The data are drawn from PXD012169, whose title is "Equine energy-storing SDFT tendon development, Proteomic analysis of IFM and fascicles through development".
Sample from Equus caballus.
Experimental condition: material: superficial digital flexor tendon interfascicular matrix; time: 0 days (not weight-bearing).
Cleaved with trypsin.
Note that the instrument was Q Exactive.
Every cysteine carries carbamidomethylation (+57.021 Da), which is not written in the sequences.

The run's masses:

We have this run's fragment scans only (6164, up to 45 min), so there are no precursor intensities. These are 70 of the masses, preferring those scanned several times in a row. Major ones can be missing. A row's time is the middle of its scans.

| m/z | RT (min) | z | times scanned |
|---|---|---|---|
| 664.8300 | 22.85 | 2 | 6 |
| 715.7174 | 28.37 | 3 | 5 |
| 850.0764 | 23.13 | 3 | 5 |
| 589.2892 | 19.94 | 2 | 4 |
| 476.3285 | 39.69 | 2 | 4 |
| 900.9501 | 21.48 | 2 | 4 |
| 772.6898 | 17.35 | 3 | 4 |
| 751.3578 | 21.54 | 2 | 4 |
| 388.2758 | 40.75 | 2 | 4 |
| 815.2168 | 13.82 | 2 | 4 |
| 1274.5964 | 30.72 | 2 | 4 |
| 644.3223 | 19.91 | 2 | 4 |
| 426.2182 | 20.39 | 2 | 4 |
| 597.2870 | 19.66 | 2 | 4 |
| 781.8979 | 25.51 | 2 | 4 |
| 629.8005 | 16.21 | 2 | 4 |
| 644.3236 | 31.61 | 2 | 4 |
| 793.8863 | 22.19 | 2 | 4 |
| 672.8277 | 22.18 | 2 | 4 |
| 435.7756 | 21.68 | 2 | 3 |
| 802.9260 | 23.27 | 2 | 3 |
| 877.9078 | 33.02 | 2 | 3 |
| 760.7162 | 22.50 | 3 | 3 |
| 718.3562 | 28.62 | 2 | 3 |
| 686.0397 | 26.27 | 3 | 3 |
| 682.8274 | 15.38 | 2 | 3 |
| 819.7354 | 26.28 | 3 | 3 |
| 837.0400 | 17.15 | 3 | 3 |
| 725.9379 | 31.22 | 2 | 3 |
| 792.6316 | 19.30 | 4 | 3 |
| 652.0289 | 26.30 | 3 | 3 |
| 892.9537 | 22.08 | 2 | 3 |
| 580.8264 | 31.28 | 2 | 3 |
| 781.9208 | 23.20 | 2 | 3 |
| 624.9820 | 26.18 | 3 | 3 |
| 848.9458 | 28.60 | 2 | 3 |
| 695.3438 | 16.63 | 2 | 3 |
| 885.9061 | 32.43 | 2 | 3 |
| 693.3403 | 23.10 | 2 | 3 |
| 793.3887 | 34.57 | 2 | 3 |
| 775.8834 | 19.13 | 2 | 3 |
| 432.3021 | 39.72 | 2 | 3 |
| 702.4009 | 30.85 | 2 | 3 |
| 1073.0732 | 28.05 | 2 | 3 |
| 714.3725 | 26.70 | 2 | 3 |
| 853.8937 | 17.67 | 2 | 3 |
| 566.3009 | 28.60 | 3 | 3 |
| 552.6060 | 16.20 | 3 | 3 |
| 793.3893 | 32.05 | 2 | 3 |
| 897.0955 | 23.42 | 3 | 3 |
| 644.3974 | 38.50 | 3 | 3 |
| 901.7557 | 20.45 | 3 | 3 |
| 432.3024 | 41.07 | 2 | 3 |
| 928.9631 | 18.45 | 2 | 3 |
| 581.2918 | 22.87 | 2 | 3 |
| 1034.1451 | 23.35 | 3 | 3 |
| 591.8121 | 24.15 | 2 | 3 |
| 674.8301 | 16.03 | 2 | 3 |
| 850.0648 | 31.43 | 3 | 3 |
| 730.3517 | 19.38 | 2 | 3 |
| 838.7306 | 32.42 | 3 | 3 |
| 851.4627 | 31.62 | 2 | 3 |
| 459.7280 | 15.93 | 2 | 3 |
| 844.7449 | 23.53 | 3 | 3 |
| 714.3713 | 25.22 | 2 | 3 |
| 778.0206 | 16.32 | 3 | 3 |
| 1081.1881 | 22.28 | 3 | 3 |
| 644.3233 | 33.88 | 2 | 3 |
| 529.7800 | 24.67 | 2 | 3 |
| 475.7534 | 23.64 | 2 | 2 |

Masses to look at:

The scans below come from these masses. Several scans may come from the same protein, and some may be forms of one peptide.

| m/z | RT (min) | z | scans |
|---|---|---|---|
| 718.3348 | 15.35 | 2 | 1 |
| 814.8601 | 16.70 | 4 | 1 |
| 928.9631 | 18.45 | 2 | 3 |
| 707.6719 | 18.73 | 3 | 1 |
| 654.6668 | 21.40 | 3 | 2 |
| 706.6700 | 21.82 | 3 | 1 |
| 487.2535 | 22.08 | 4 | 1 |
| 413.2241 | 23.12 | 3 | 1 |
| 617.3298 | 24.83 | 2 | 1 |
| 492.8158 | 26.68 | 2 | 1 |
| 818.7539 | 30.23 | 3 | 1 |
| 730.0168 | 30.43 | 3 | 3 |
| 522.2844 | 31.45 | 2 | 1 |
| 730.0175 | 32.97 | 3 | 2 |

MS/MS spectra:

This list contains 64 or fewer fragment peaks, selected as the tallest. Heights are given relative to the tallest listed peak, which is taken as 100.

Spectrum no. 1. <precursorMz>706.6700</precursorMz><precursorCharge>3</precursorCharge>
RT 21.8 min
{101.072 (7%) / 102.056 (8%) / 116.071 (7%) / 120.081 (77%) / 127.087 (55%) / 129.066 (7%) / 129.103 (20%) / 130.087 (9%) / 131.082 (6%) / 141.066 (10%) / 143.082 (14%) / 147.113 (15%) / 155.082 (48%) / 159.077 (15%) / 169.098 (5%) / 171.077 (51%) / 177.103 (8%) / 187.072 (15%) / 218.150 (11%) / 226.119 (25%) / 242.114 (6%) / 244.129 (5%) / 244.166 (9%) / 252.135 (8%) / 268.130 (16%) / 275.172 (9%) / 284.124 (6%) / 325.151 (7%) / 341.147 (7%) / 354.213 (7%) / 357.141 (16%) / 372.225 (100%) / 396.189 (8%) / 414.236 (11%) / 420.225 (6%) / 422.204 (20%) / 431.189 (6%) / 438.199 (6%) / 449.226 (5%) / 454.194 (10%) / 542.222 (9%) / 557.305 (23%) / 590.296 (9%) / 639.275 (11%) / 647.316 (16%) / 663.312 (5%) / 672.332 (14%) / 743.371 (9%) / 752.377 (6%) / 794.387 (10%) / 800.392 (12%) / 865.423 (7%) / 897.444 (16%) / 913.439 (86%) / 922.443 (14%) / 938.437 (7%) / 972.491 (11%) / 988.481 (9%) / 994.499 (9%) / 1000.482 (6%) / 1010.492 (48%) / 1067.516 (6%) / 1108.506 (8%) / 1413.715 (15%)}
Peaks accounted for: y1 147.113; y2 218.150; y3 275.172; y4 372.225; y6 557.305; y7 672.332; y8 743.371; y9 800.392; y10 913.439; y11 1010.492; y12 1067.516; b2 187.072; b3 284.124; b4 341.147; b5 438.199; b13 1108.506; y1-H2O 129.103; y1-NH3 130.087; y4-H2O 354.213; y15-NH3^2 663.312; a2 159.077; int. PG-CO 127.087; int. AG 129.066; int. P[Oxidation]G-CO 143.082; int. PG 155.082; int. PA 169.098; int. P[Oxidation]G 171.077; int. QP 226.119; int. P[Oxidation]GA 242.114; int. PGP 252.135; int. GPP[Oxidation] 268.130; int. GPP[Oxidation]G 325.151; int. P[Oxidation]GAD 357.141; int. P[Oxidation]GPAG 396.189; int. PGPP[Oxidation]G 422.204; int. PP[Oxidation]GAD 454.194; int. P[Oxidation]GADGQ 542.222; imm(Q) 101.072; imm(E) 102.056; imm(F) 120.081
Sequence: GEPGPP[Oxidation]GPAGFAGPP[Oxidation]GADGQPGAK
How sure: 0.35
Alternatives: GEP[Oxidation]GPPGPAGFAGPP[Oxidation]GADGQPGAK [0.15]; GEPGPP[Oxidation]GPAGFAGP[Oxidation]PGADGQPGAK [0.10]; GEP[Oxidation]GPPGPAGFAGP[Oxidation]PGADGQPGAK [0.05]
From: Collagen type I alpha 1 chain (COL1A1, A0A9L0RB71), if the peptide is right

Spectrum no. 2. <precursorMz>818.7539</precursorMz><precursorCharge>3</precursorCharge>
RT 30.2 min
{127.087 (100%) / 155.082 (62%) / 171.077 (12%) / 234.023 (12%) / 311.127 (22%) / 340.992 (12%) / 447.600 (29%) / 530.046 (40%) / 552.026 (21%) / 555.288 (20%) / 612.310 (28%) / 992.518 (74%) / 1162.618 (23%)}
Peaks accounted for: y5 555.288; y6 612.310; y10 992.518; y12 1162.618; b2 155.082; a2 127.087; int. P[Oxidation]G 171.077
Sequence: GPP[Oxidation]GSAGAPGKDGLNGLP[Oxidation]GPIGPP[Oxidation]GP[Oxidation]R
How sure: 0.10
Alternatives: GPP[Oxidation]GSAGAPGKDGLNGLP[Oxidation]GPIGP[Oxidation]P[Oxidation]GPR [0.10]; GPPGSAGAP[Oxidation]GKDGLNGLP[Oxidation]GPIGP[Oxidation]P[Oxidation]GPR [0.10]; GPPGSAGAP[Oxidation]GKDGLNGLP[Oxidation]GPIGPP[Oxidation]GP[Oxidation]R [0.10]
From: Collagen type I alpha 1 chain (COL1A1, A0A9L0RB71), if the peptide is right

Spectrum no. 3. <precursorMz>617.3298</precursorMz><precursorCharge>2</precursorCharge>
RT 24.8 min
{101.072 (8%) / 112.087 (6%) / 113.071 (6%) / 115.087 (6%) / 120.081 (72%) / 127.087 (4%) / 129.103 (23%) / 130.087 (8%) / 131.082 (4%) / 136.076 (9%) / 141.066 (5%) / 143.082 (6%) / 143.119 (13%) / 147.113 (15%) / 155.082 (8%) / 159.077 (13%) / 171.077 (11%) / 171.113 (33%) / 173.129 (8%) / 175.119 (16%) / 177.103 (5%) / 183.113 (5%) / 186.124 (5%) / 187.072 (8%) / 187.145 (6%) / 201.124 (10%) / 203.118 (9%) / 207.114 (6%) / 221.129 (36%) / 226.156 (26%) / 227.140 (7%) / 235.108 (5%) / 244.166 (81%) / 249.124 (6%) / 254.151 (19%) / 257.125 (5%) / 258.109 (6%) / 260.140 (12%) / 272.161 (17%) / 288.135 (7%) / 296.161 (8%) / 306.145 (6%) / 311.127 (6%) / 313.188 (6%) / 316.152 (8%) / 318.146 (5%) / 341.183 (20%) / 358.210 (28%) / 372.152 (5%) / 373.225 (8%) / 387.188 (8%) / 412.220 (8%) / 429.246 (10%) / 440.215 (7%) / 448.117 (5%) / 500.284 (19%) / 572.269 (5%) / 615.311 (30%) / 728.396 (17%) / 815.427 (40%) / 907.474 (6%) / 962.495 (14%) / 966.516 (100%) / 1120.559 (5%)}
Peaks accounted for: y1 147.113; y2 244.166; y3 358.210; y4 429.246; y5 500.284; y6 615.311; y7 728.396; y8 815.427; y9 962.495; y11 1120.559; b2 171.113; b3 272.161; y1-H2O 129.103; y1-NH3 130.087; y2-H2O 226.156; y2-NH3 227.140; y3-NH3 341.183; y4-NH3 412.220; b3-H2O 254.151; a2 143.119; int. AA-CO 115.087; int. GT-CO 131.082; int. GT-H2O 141.066; int. AA 143.082; int. GT 159.077; int. SL-CO 173.129; int. SL-H2O 183.113; int. DA 187.072; int. SL 201.124; int. FS-CO 207.114; int. TF-CO 221.129; int. FS 235.108; int. TF 249.124; int. AAN 257.125; int. DAA 258.109; int. GTF-H2O 288.135; int. GTF 306.145; int. SLD 316.152; int. DAAN 372.152; int. SLDA 387.188; imm(F) 120.081
Sequence: LGTFSLDAANPK
How sure: 0.99
From: Laminin subunit alpha-5 (LAMA5, F7BXV9)

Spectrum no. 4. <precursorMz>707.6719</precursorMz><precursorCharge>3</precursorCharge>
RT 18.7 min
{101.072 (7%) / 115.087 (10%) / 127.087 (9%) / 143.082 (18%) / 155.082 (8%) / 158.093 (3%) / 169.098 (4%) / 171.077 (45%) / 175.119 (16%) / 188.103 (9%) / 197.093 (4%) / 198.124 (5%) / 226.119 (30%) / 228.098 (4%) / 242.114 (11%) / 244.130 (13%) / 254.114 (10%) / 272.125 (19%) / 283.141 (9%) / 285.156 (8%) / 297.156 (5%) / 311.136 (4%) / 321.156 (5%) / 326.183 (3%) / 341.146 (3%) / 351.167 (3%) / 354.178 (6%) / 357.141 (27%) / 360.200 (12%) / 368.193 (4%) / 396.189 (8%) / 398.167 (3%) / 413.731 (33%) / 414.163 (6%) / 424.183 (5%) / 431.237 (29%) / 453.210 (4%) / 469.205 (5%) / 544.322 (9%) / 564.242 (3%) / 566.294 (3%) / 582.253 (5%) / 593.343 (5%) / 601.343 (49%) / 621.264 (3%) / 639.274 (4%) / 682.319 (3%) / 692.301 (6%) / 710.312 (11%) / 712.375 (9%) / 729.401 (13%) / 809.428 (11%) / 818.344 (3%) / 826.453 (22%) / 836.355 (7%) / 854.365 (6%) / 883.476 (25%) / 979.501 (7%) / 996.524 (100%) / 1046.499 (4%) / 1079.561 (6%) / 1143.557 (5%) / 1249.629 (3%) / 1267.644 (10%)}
Peaks accounted for: no ion series assigned
Sequence: no peptide assigned

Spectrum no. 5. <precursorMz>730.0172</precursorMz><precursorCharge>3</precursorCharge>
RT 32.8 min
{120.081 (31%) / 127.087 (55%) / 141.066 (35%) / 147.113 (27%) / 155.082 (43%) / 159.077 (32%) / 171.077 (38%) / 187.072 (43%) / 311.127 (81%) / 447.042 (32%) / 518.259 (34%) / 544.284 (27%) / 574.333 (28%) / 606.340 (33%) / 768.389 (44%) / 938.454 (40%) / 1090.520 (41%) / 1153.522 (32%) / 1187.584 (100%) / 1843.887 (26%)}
Peaks accounted for: y1 147.113; y8 768.389; y10 938.454; y11^2 518.259; y20 1843.887; b2 187.072; b13 1153.522; a2 159.077
Sequence: GETGPAGRP[Oxidation]GEAGPP[Oxidation]GPP[Oxidation]GPAGEK
How sure: 0.30
From: Collagen type I alpha 1 chain (COL1A1, A0A9L0RB71), if the peptide is right

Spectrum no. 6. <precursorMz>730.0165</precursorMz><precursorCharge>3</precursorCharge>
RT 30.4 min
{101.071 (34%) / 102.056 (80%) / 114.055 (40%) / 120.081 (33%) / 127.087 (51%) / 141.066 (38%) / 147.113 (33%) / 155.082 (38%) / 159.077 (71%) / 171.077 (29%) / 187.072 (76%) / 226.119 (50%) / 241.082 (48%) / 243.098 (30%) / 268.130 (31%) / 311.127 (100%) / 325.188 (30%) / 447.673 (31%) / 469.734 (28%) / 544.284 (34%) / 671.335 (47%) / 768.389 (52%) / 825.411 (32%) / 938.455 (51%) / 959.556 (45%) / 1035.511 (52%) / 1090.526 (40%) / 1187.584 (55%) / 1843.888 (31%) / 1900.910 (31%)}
Peaks accounted for: y1 147.113; y7 671.335; y8 768.389; y9 825.411; y10 938.455; y10^2 469.734; y11 1035.511; y20 1843.888; y21 1900.910; b2 187.072; a2 159.077; int. GPA 226.119; int. GPP[Oxidation] 268.130; imm(E) 102.056
Sequence: GETGPAGRP[Oxidation]GEAGPP[Oxidation]GPP[Oxidation]GPAGEK
How sure: 0.35
From: Collagen type I alpha 1 chain (COL1A1, A0A9L0RB71), if the peptide is right

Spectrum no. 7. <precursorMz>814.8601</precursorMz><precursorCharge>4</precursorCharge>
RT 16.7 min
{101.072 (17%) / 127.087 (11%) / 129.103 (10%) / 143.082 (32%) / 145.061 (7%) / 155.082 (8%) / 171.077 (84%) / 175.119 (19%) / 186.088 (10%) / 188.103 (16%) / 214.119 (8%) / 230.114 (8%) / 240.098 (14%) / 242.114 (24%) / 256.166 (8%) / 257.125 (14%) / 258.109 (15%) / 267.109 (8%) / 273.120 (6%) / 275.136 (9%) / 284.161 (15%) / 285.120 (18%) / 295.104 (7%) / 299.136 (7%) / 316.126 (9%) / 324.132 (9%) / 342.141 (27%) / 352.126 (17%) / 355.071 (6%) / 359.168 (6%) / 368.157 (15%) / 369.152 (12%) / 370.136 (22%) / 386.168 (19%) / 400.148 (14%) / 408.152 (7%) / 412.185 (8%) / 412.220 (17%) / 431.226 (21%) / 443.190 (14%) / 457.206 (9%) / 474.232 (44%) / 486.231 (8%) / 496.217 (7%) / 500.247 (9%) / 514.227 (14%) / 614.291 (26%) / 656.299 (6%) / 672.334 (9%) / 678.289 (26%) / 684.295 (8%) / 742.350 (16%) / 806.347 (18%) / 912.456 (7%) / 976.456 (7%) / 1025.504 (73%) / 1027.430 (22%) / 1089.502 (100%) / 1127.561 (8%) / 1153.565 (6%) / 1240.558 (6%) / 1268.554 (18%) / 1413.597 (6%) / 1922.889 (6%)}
Peaks accounted for: y1 175.119; y4 474.232; y6 678.289; y7 806.347; y9 976.456; y10 1089.502; b2 145.061; b4 316.126; b17 1413.597; y4-NH3 457.206; y6-CH4SO 614.291; y7-CH4SO 742.350; y9-CH4SO 912.456; y10-CH4SO 1025.504; y12-CH4SO 1153.565; b5-H2O 369.152; b5-NH3 370.136; int. P[Oxidation]GS-H2O 240.098; int. GAP[Oxidation] 242.114; int. QGA 257.125; int. P[Oxidation]GS 258.109; int. GSQ 273.120; int. P[Oxidation]GL 284.161; int. P[Oxidation]GN 285.120; int. GAP[Oxidation]G 299.136; int. P[Oxidation]GSQ 386.168; int. P[Oxidation]GND 400.148; int. P[Oxidation]GAP[Oxidation]G 412.185; int. P[Oxidation]GLQ 412.220; int. P[Oxidation]GSQG 443.190; int. P[Oxidation]GSQGA 514.227; imm(Q) 101.072
Sequence: GSNGAP[Oxidation]GNDGAKGDAGAP[Oxidation]GAP[Oxidation]GSQGAP[Oxidation]GLQGM[Oxidation]P[Oxidation]GER
How sure: 0.30
From: Collagen type I alpha 1 chain (COL1A1, A0A9L0RB71), if the peptide is right

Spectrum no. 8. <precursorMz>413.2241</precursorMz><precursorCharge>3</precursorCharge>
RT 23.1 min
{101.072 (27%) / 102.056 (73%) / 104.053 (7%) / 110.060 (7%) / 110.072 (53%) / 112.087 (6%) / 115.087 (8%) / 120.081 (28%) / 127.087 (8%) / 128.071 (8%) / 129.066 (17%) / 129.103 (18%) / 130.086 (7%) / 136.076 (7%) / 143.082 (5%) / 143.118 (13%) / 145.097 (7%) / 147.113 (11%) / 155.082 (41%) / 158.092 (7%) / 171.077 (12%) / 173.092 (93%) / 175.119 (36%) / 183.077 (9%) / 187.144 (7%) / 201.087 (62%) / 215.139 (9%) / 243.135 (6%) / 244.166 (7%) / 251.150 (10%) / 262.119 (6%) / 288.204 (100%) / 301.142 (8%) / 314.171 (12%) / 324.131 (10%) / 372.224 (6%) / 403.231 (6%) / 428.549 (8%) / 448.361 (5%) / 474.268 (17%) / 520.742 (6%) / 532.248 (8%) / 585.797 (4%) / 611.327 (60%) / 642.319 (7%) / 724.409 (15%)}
Peaks accounted for: y1 175.119; y2 288.204; y3 403.231; y4 474.268; y5 611.327; y6 724.409; b2 201.087; y1-NH3 158.092; b2-H2O 183.077; a2 173.092; int. EL-CO 215.139; int. EL 243.135; int. LH 251.150; int. AEL 314.171; int. HAD 324.131; imm(E) 102.056; imm(H) 110.072; imm(R-NH3) 112.087
Sequence: AEAELLHADLR
How sure: 0.99
From: Laminin subunit alpha-5 (LAMA5, F7BXV9)

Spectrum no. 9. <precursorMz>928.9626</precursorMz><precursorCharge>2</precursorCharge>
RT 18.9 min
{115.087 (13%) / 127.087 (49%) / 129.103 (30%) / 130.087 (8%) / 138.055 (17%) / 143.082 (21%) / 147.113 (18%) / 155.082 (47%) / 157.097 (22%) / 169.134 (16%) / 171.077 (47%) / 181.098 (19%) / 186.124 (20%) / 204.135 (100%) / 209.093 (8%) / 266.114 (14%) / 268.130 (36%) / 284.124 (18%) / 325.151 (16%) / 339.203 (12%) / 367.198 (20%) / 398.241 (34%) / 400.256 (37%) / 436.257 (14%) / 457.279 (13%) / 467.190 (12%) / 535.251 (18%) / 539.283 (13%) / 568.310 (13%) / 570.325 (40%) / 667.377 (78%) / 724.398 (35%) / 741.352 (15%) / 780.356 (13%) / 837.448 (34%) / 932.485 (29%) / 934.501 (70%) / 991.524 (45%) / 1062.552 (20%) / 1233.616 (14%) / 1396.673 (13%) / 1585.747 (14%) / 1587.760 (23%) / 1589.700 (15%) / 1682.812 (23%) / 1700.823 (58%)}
Peaks accounted for: y1 147.113; y2 204.135; y4 400.256; y5 457.279; y6 570.325; y7 667.377; y8 724.398; y9 837.448; y10 934.501; y11 991.524; y12 1062.552; y14 1233.616; y19 1700.823; b2 157.097; y1-NH3 130.087; y2-H2O 186.124; y19-H2O 1682.812; a2 129.103; int. GP-CO 127.087; int. GP[Oxidation]-CO 143.082; int. GP 155.082; int. GP[Oxidation] 171.077; int. P[Oxidation]GP 268.130; int. GP[Oxidation]P[Oxidation] 284.124; int. GPP[Oxidation]G 325.151; int. P[Oxidation]GPV 367.198; int. PP[Oxidation]GPP[Oxidation]G 535.251
Sequence: VGP[Oxidation]P[Oxidation]GPSGNAGPP[Oxidation]GPP[Oxidation]GPVGK
How sure: 0.40
Alternatives: VGPP[Oxidation]GP[Oxidation]SGNAGPP[Oxidation]GPP[Oxidation]GPVGK [0.30]
From: Collagen type I alpha 1 chain (COL1A1, A0A9L0RB71), if the peptide is right

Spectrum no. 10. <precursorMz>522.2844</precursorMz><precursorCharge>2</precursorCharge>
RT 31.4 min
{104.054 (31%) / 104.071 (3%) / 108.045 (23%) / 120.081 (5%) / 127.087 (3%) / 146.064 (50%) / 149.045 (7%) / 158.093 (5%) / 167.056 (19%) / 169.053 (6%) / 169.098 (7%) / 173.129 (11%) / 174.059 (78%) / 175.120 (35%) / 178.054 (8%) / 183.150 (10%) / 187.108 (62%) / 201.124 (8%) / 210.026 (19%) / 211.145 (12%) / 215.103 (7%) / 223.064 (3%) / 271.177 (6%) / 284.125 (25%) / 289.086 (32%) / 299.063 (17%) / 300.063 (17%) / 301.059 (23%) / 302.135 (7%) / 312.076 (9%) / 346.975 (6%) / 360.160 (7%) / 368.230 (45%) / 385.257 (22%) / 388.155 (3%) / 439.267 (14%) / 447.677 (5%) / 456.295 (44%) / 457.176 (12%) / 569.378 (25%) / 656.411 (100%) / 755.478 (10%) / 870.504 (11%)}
Peaks accounted for: y1 175.120; y3 385.257; y4 456.295; y5 569.378; y6 656.411; y7 755.478; y8 870.504; b1 174.059; b2 289.086; b3 388.155; y1-NH3 158.093; y2-NH3 271.177; y3-NH3 368.230; y4-NH3 439.267; b4-H2O 457.176; a1 146.064; a3 360.160; int. AP 169.098; int. SI-CO 173.129; int. PL-CO 183.150; int. VS 187.108; int. SI 201.124; int. PL 211.145; int. DV 215.103; int. DVS-H2O 284.125; int. DVS 302.135; imm(M) 104.054
Sequence: [Acetyl]-MDVSIAPLR
How sure: 0.99
From: PRA1 family protein (ARL6IP5, K9KB55)

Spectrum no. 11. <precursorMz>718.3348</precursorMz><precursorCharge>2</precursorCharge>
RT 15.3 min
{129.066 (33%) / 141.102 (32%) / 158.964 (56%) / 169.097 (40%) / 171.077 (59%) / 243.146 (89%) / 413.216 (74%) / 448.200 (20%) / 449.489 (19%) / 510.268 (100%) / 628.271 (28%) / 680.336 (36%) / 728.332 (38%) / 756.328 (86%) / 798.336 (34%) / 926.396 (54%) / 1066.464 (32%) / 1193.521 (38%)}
Peaks accounted for: y3 413.216; y10 1193.521; b2 243.146
Sequence: NKDEGEVHNHEK
How sure: 0.60
From: Calcium uptake protein 1, mitochondrial (MICU1, A0A9L0SP74), if the peptide is right

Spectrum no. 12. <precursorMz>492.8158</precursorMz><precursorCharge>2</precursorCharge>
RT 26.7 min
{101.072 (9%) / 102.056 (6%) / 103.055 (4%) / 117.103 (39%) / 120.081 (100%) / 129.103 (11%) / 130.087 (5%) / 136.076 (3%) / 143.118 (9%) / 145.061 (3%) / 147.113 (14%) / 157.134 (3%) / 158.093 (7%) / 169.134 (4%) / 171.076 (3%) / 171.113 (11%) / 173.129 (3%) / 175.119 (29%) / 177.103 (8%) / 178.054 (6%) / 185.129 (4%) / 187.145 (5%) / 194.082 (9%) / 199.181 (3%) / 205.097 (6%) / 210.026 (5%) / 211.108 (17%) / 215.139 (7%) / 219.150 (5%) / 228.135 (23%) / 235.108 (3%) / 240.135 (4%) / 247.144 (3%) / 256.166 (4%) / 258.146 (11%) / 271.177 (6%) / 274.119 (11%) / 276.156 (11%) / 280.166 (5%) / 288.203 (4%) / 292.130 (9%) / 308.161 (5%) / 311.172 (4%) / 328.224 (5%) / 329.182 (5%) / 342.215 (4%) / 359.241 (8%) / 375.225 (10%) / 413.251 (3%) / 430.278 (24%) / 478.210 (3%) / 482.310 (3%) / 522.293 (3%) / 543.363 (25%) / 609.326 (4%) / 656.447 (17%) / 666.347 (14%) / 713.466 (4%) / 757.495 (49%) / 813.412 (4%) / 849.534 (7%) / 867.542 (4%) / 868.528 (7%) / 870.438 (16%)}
Peaks accounted for: y1 175.119; y2 288.203; y3 359.241; y4 430.278; y5 543.363; y6 656.447; y7 757.495; b2 228.135; b3 329.182; y1-NH3 158.093; y2-NH3 271.177; y3-NH3 342.215; y4-NH3 413.251; y8-H2O 867.542; y8-NH3 868.528; b2-NH3 211.108; b3-H2O 311.172; int. LAA 256.166; int. TLL 328.224; imm(Q) 101.072
Sequence: VQTLLAAIR
How sure: 0.99
From: Laminin subunit alpha-5 (LAMA5, F7BXV9)

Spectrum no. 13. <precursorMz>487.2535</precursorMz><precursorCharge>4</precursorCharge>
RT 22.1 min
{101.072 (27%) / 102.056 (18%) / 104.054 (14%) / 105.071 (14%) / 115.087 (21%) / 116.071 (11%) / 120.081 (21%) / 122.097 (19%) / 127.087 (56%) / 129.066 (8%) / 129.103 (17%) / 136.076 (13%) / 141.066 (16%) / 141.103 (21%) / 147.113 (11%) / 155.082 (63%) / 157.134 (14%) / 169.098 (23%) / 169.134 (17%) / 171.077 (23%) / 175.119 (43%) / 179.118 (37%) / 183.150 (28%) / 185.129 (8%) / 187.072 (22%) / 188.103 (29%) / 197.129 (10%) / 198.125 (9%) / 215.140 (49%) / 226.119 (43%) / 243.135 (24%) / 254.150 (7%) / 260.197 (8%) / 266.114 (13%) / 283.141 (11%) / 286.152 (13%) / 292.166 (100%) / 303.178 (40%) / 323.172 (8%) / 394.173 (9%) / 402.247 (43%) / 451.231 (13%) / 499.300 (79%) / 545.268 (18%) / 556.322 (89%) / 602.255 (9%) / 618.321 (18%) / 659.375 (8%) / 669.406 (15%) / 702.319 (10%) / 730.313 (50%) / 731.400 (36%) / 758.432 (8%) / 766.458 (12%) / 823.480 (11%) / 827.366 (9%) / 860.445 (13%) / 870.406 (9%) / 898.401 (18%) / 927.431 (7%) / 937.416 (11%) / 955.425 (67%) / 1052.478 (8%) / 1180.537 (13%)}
Peaks accounted for: y1 175.119; y3 303.178; y4 402.247; y5 499.300; y6 556.322; y7 669.406; y8 766.458; y9 823.480; b6 602.255; b8 730.313; b9 827.366; b10 898.401; b11 955.425; b12 1052.478; b14 1180.537; y3-NH3 286.152; b11-H2O 937.416; a8 702.319; a10 870.406; a11 927.431; int. AGP 226.119; int. GPV 254.150; int. GPAG 283.141; int. PAGP 323.172; int. PAGPAG 451.231; imm(E) 102.056
Sequence: SGDRGEAGPAGPAGPIGPVGAR
How sure: 0.99
From: Collagen type I alpha 1 chain (COL1A1, A0A9L0RB71)

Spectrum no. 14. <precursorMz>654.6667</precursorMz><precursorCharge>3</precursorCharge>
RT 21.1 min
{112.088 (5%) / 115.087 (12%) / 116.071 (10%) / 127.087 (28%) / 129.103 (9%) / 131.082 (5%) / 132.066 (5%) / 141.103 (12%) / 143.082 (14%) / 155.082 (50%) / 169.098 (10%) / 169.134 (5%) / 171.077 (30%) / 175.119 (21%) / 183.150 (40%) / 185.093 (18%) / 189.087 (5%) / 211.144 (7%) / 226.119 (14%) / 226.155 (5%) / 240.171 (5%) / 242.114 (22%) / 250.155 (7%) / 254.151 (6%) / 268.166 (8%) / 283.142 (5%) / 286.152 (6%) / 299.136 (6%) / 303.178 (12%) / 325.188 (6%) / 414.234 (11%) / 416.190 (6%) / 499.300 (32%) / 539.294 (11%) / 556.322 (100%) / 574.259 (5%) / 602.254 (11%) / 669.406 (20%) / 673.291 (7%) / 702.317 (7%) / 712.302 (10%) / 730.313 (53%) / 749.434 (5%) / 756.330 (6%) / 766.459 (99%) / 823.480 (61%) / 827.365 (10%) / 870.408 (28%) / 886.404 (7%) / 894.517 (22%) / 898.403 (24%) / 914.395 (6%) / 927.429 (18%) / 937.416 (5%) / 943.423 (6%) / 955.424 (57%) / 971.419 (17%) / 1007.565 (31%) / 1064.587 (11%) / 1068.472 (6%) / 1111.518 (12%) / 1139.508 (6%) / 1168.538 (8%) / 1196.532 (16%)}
Peaks accounted for: no ion series assigned
Sequence: no peptide assigned

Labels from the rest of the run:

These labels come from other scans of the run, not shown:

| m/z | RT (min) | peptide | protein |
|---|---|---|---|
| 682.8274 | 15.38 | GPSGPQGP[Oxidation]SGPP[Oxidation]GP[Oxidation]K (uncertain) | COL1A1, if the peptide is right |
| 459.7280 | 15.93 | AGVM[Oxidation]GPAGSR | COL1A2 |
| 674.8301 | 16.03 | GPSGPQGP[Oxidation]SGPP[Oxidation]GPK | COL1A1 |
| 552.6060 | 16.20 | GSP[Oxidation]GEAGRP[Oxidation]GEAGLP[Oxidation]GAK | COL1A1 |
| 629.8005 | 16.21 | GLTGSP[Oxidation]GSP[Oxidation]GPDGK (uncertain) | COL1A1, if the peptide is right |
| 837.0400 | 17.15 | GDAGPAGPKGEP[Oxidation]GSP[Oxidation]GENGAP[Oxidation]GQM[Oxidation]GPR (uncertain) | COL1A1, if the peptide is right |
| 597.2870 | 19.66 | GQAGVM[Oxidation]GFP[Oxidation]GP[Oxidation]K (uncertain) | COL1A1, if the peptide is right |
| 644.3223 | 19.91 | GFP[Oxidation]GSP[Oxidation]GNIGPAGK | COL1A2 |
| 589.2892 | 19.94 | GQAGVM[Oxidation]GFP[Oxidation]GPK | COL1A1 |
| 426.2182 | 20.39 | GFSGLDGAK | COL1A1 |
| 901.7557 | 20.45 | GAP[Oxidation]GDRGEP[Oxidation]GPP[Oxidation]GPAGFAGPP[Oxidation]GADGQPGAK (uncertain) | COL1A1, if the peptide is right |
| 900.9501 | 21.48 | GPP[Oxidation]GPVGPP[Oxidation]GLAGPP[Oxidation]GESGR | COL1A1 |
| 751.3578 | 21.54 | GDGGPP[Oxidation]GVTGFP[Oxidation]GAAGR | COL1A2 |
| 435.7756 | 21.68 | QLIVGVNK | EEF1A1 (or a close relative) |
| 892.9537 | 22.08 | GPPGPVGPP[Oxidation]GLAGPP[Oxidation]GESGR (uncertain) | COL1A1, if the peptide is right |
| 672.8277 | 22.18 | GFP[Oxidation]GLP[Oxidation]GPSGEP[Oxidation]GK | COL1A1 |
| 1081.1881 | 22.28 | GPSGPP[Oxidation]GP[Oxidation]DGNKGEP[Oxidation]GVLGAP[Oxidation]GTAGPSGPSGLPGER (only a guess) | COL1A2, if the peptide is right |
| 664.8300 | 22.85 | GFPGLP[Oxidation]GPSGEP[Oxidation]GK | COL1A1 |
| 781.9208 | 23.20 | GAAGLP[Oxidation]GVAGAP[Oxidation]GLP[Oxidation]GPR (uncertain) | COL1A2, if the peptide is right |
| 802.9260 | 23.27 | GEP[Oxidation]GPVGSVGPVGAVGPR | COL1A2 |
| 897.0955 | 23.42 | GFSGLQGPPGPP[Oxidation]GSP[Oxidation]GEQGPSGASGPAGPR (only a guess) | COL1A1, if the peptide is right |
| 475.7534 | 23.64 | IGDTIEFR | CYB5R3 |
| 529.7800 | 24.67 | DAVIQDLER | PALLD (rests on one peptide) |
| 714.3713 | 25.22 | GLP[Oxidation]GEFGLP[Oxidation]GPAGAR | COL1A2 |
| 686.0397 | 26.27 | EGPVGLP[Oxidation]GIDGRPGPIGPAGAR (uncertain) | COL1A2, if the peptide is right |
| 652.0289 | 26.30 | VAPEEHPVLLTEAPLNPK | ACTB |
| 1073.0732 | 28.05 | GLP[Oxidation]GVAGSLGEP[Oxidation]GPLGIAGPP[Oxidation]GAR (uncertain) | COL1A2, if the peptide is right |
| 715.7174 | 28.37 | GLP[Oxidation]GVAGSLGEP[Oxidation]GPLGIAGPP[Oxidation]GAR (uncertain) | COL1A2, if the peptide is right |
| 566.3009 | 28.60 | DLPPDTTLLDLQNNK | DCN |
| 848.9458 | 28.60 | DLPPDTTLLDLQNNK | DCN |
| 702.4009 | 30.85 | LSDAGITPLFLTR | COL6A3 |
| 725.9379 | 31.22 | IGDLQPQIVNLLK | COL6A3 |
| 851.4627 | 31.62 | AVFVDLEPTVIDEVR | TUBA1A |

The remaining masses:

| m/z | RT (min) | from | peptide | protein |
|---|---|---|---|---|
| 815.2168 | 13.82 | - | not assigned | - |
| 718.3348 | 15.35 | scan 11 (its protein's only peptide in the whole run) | NKDEGEVHNHEK (uncertain) | MICU1, if the peptide is right (rests on one peptide) |
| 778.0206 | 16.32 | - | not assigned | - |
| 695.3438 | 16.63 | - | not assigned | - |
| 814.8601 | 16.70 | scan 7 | GSNGAP[Oxidation]GNDGAKGDAGAP[Oxidation]GAP[Oxidation]GSQGAP[Oxidation]GLQGM[Oxidation]P[Oxidation]GER (only a guess) | COL1A1, if the peptide is right |
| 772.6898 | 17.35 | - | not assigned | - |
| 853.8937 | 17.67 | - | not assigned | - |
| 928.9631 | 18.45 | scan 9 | VGP[Oxidation]P[Oxidation]GPSGNAGPP[Oxidation]GPP[Oxidation]GPVGK (only a guess) | COL1A1, if the peptide is right |
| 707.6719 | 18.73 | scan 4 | not assigned | - |
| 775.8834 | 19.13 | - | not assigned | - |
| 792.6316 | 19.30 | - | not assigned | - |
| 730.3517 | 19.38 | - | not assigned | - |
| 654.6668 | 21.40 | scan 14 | not assigned | - |
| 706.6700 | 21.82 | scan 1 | GEPGPP[Oxidation]GPAGFAGPP[Oxidation]GADGQPGAK (only a guess) | COL1A1, if the peptide is right |
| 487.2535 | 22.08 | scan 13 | SGDRGEAGPAGPAGPIGPVGAR | COL1A1 |
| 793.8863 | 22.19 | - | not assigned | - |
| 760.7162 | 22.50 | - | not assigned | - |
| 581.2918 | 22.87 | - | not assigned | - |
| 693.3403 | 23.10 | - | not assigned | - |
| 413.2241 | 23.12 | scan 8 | AEAELLHADLR | LAMA5 |
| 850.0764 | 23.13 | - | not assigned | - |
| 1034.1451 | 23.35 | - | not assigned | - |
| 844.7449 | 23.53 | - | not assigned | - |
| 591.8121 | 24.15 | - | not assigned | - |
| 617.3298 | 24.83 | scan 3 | LGTFSLDAANPK | LAMA5 |
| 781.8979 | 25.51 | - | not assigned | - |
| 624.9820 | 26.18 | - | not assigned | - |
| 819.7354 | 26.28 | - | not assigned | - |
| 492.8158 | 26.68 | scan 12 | VQTLLAAIR | LAMA5 |
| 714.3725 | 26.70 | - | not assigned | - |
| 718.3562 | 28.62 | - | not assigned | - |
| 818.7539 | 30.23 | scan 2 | GPP[Oxidation]GSAGAPGKDGLNGLP[Oxidation]GPIGPP[Oxidation]GP[Oxidation]R (only a guess) | COL1A1, if the peptide is right |
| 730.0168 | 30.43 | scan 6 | GETGPAGRP[Oxidation]GEAGPP[Oxidation]GPP[Oxidation]GPAGEK (only a guess) | COL1A1, if the peptide is right |
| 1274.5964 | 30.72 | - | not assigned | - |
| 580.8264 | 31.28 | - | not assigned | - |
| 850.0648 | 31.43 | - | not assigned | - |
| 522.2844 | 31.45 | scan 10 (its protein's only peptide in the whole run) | [Acetyl]-MDVSIAPLR | ARL6IP5 (rests on one peptide) |
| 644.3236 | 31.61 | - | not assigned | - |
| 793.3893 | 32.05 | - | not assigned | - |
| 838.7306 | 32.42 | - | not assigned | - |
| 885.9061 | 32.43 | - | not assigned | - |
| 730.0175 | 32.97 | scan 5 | GETGPAGRP[Oxidation]GEAGPP[Oxidation]GPP[Oxidation]GPAGEK (only a guess) | COL1A1, if the peptide is right |
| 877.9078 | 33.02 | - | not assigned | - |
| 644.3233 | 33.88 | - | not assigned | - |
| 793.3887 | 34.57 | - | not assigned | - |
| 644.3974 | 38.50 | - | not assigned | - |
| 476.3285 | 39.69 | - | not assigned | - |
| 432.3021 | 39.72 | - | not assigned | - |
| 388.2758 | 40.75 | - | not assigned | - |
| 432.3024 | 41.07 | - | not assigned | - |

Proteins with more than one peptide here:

- Scans 3, 8 and 12: 3 peptides of Laminin subunit alpha-5 (LAMA5, F7BXV9). These scans cover residues 1612-1623, 1669-1679 and 2272-2280 of its 3754 residues.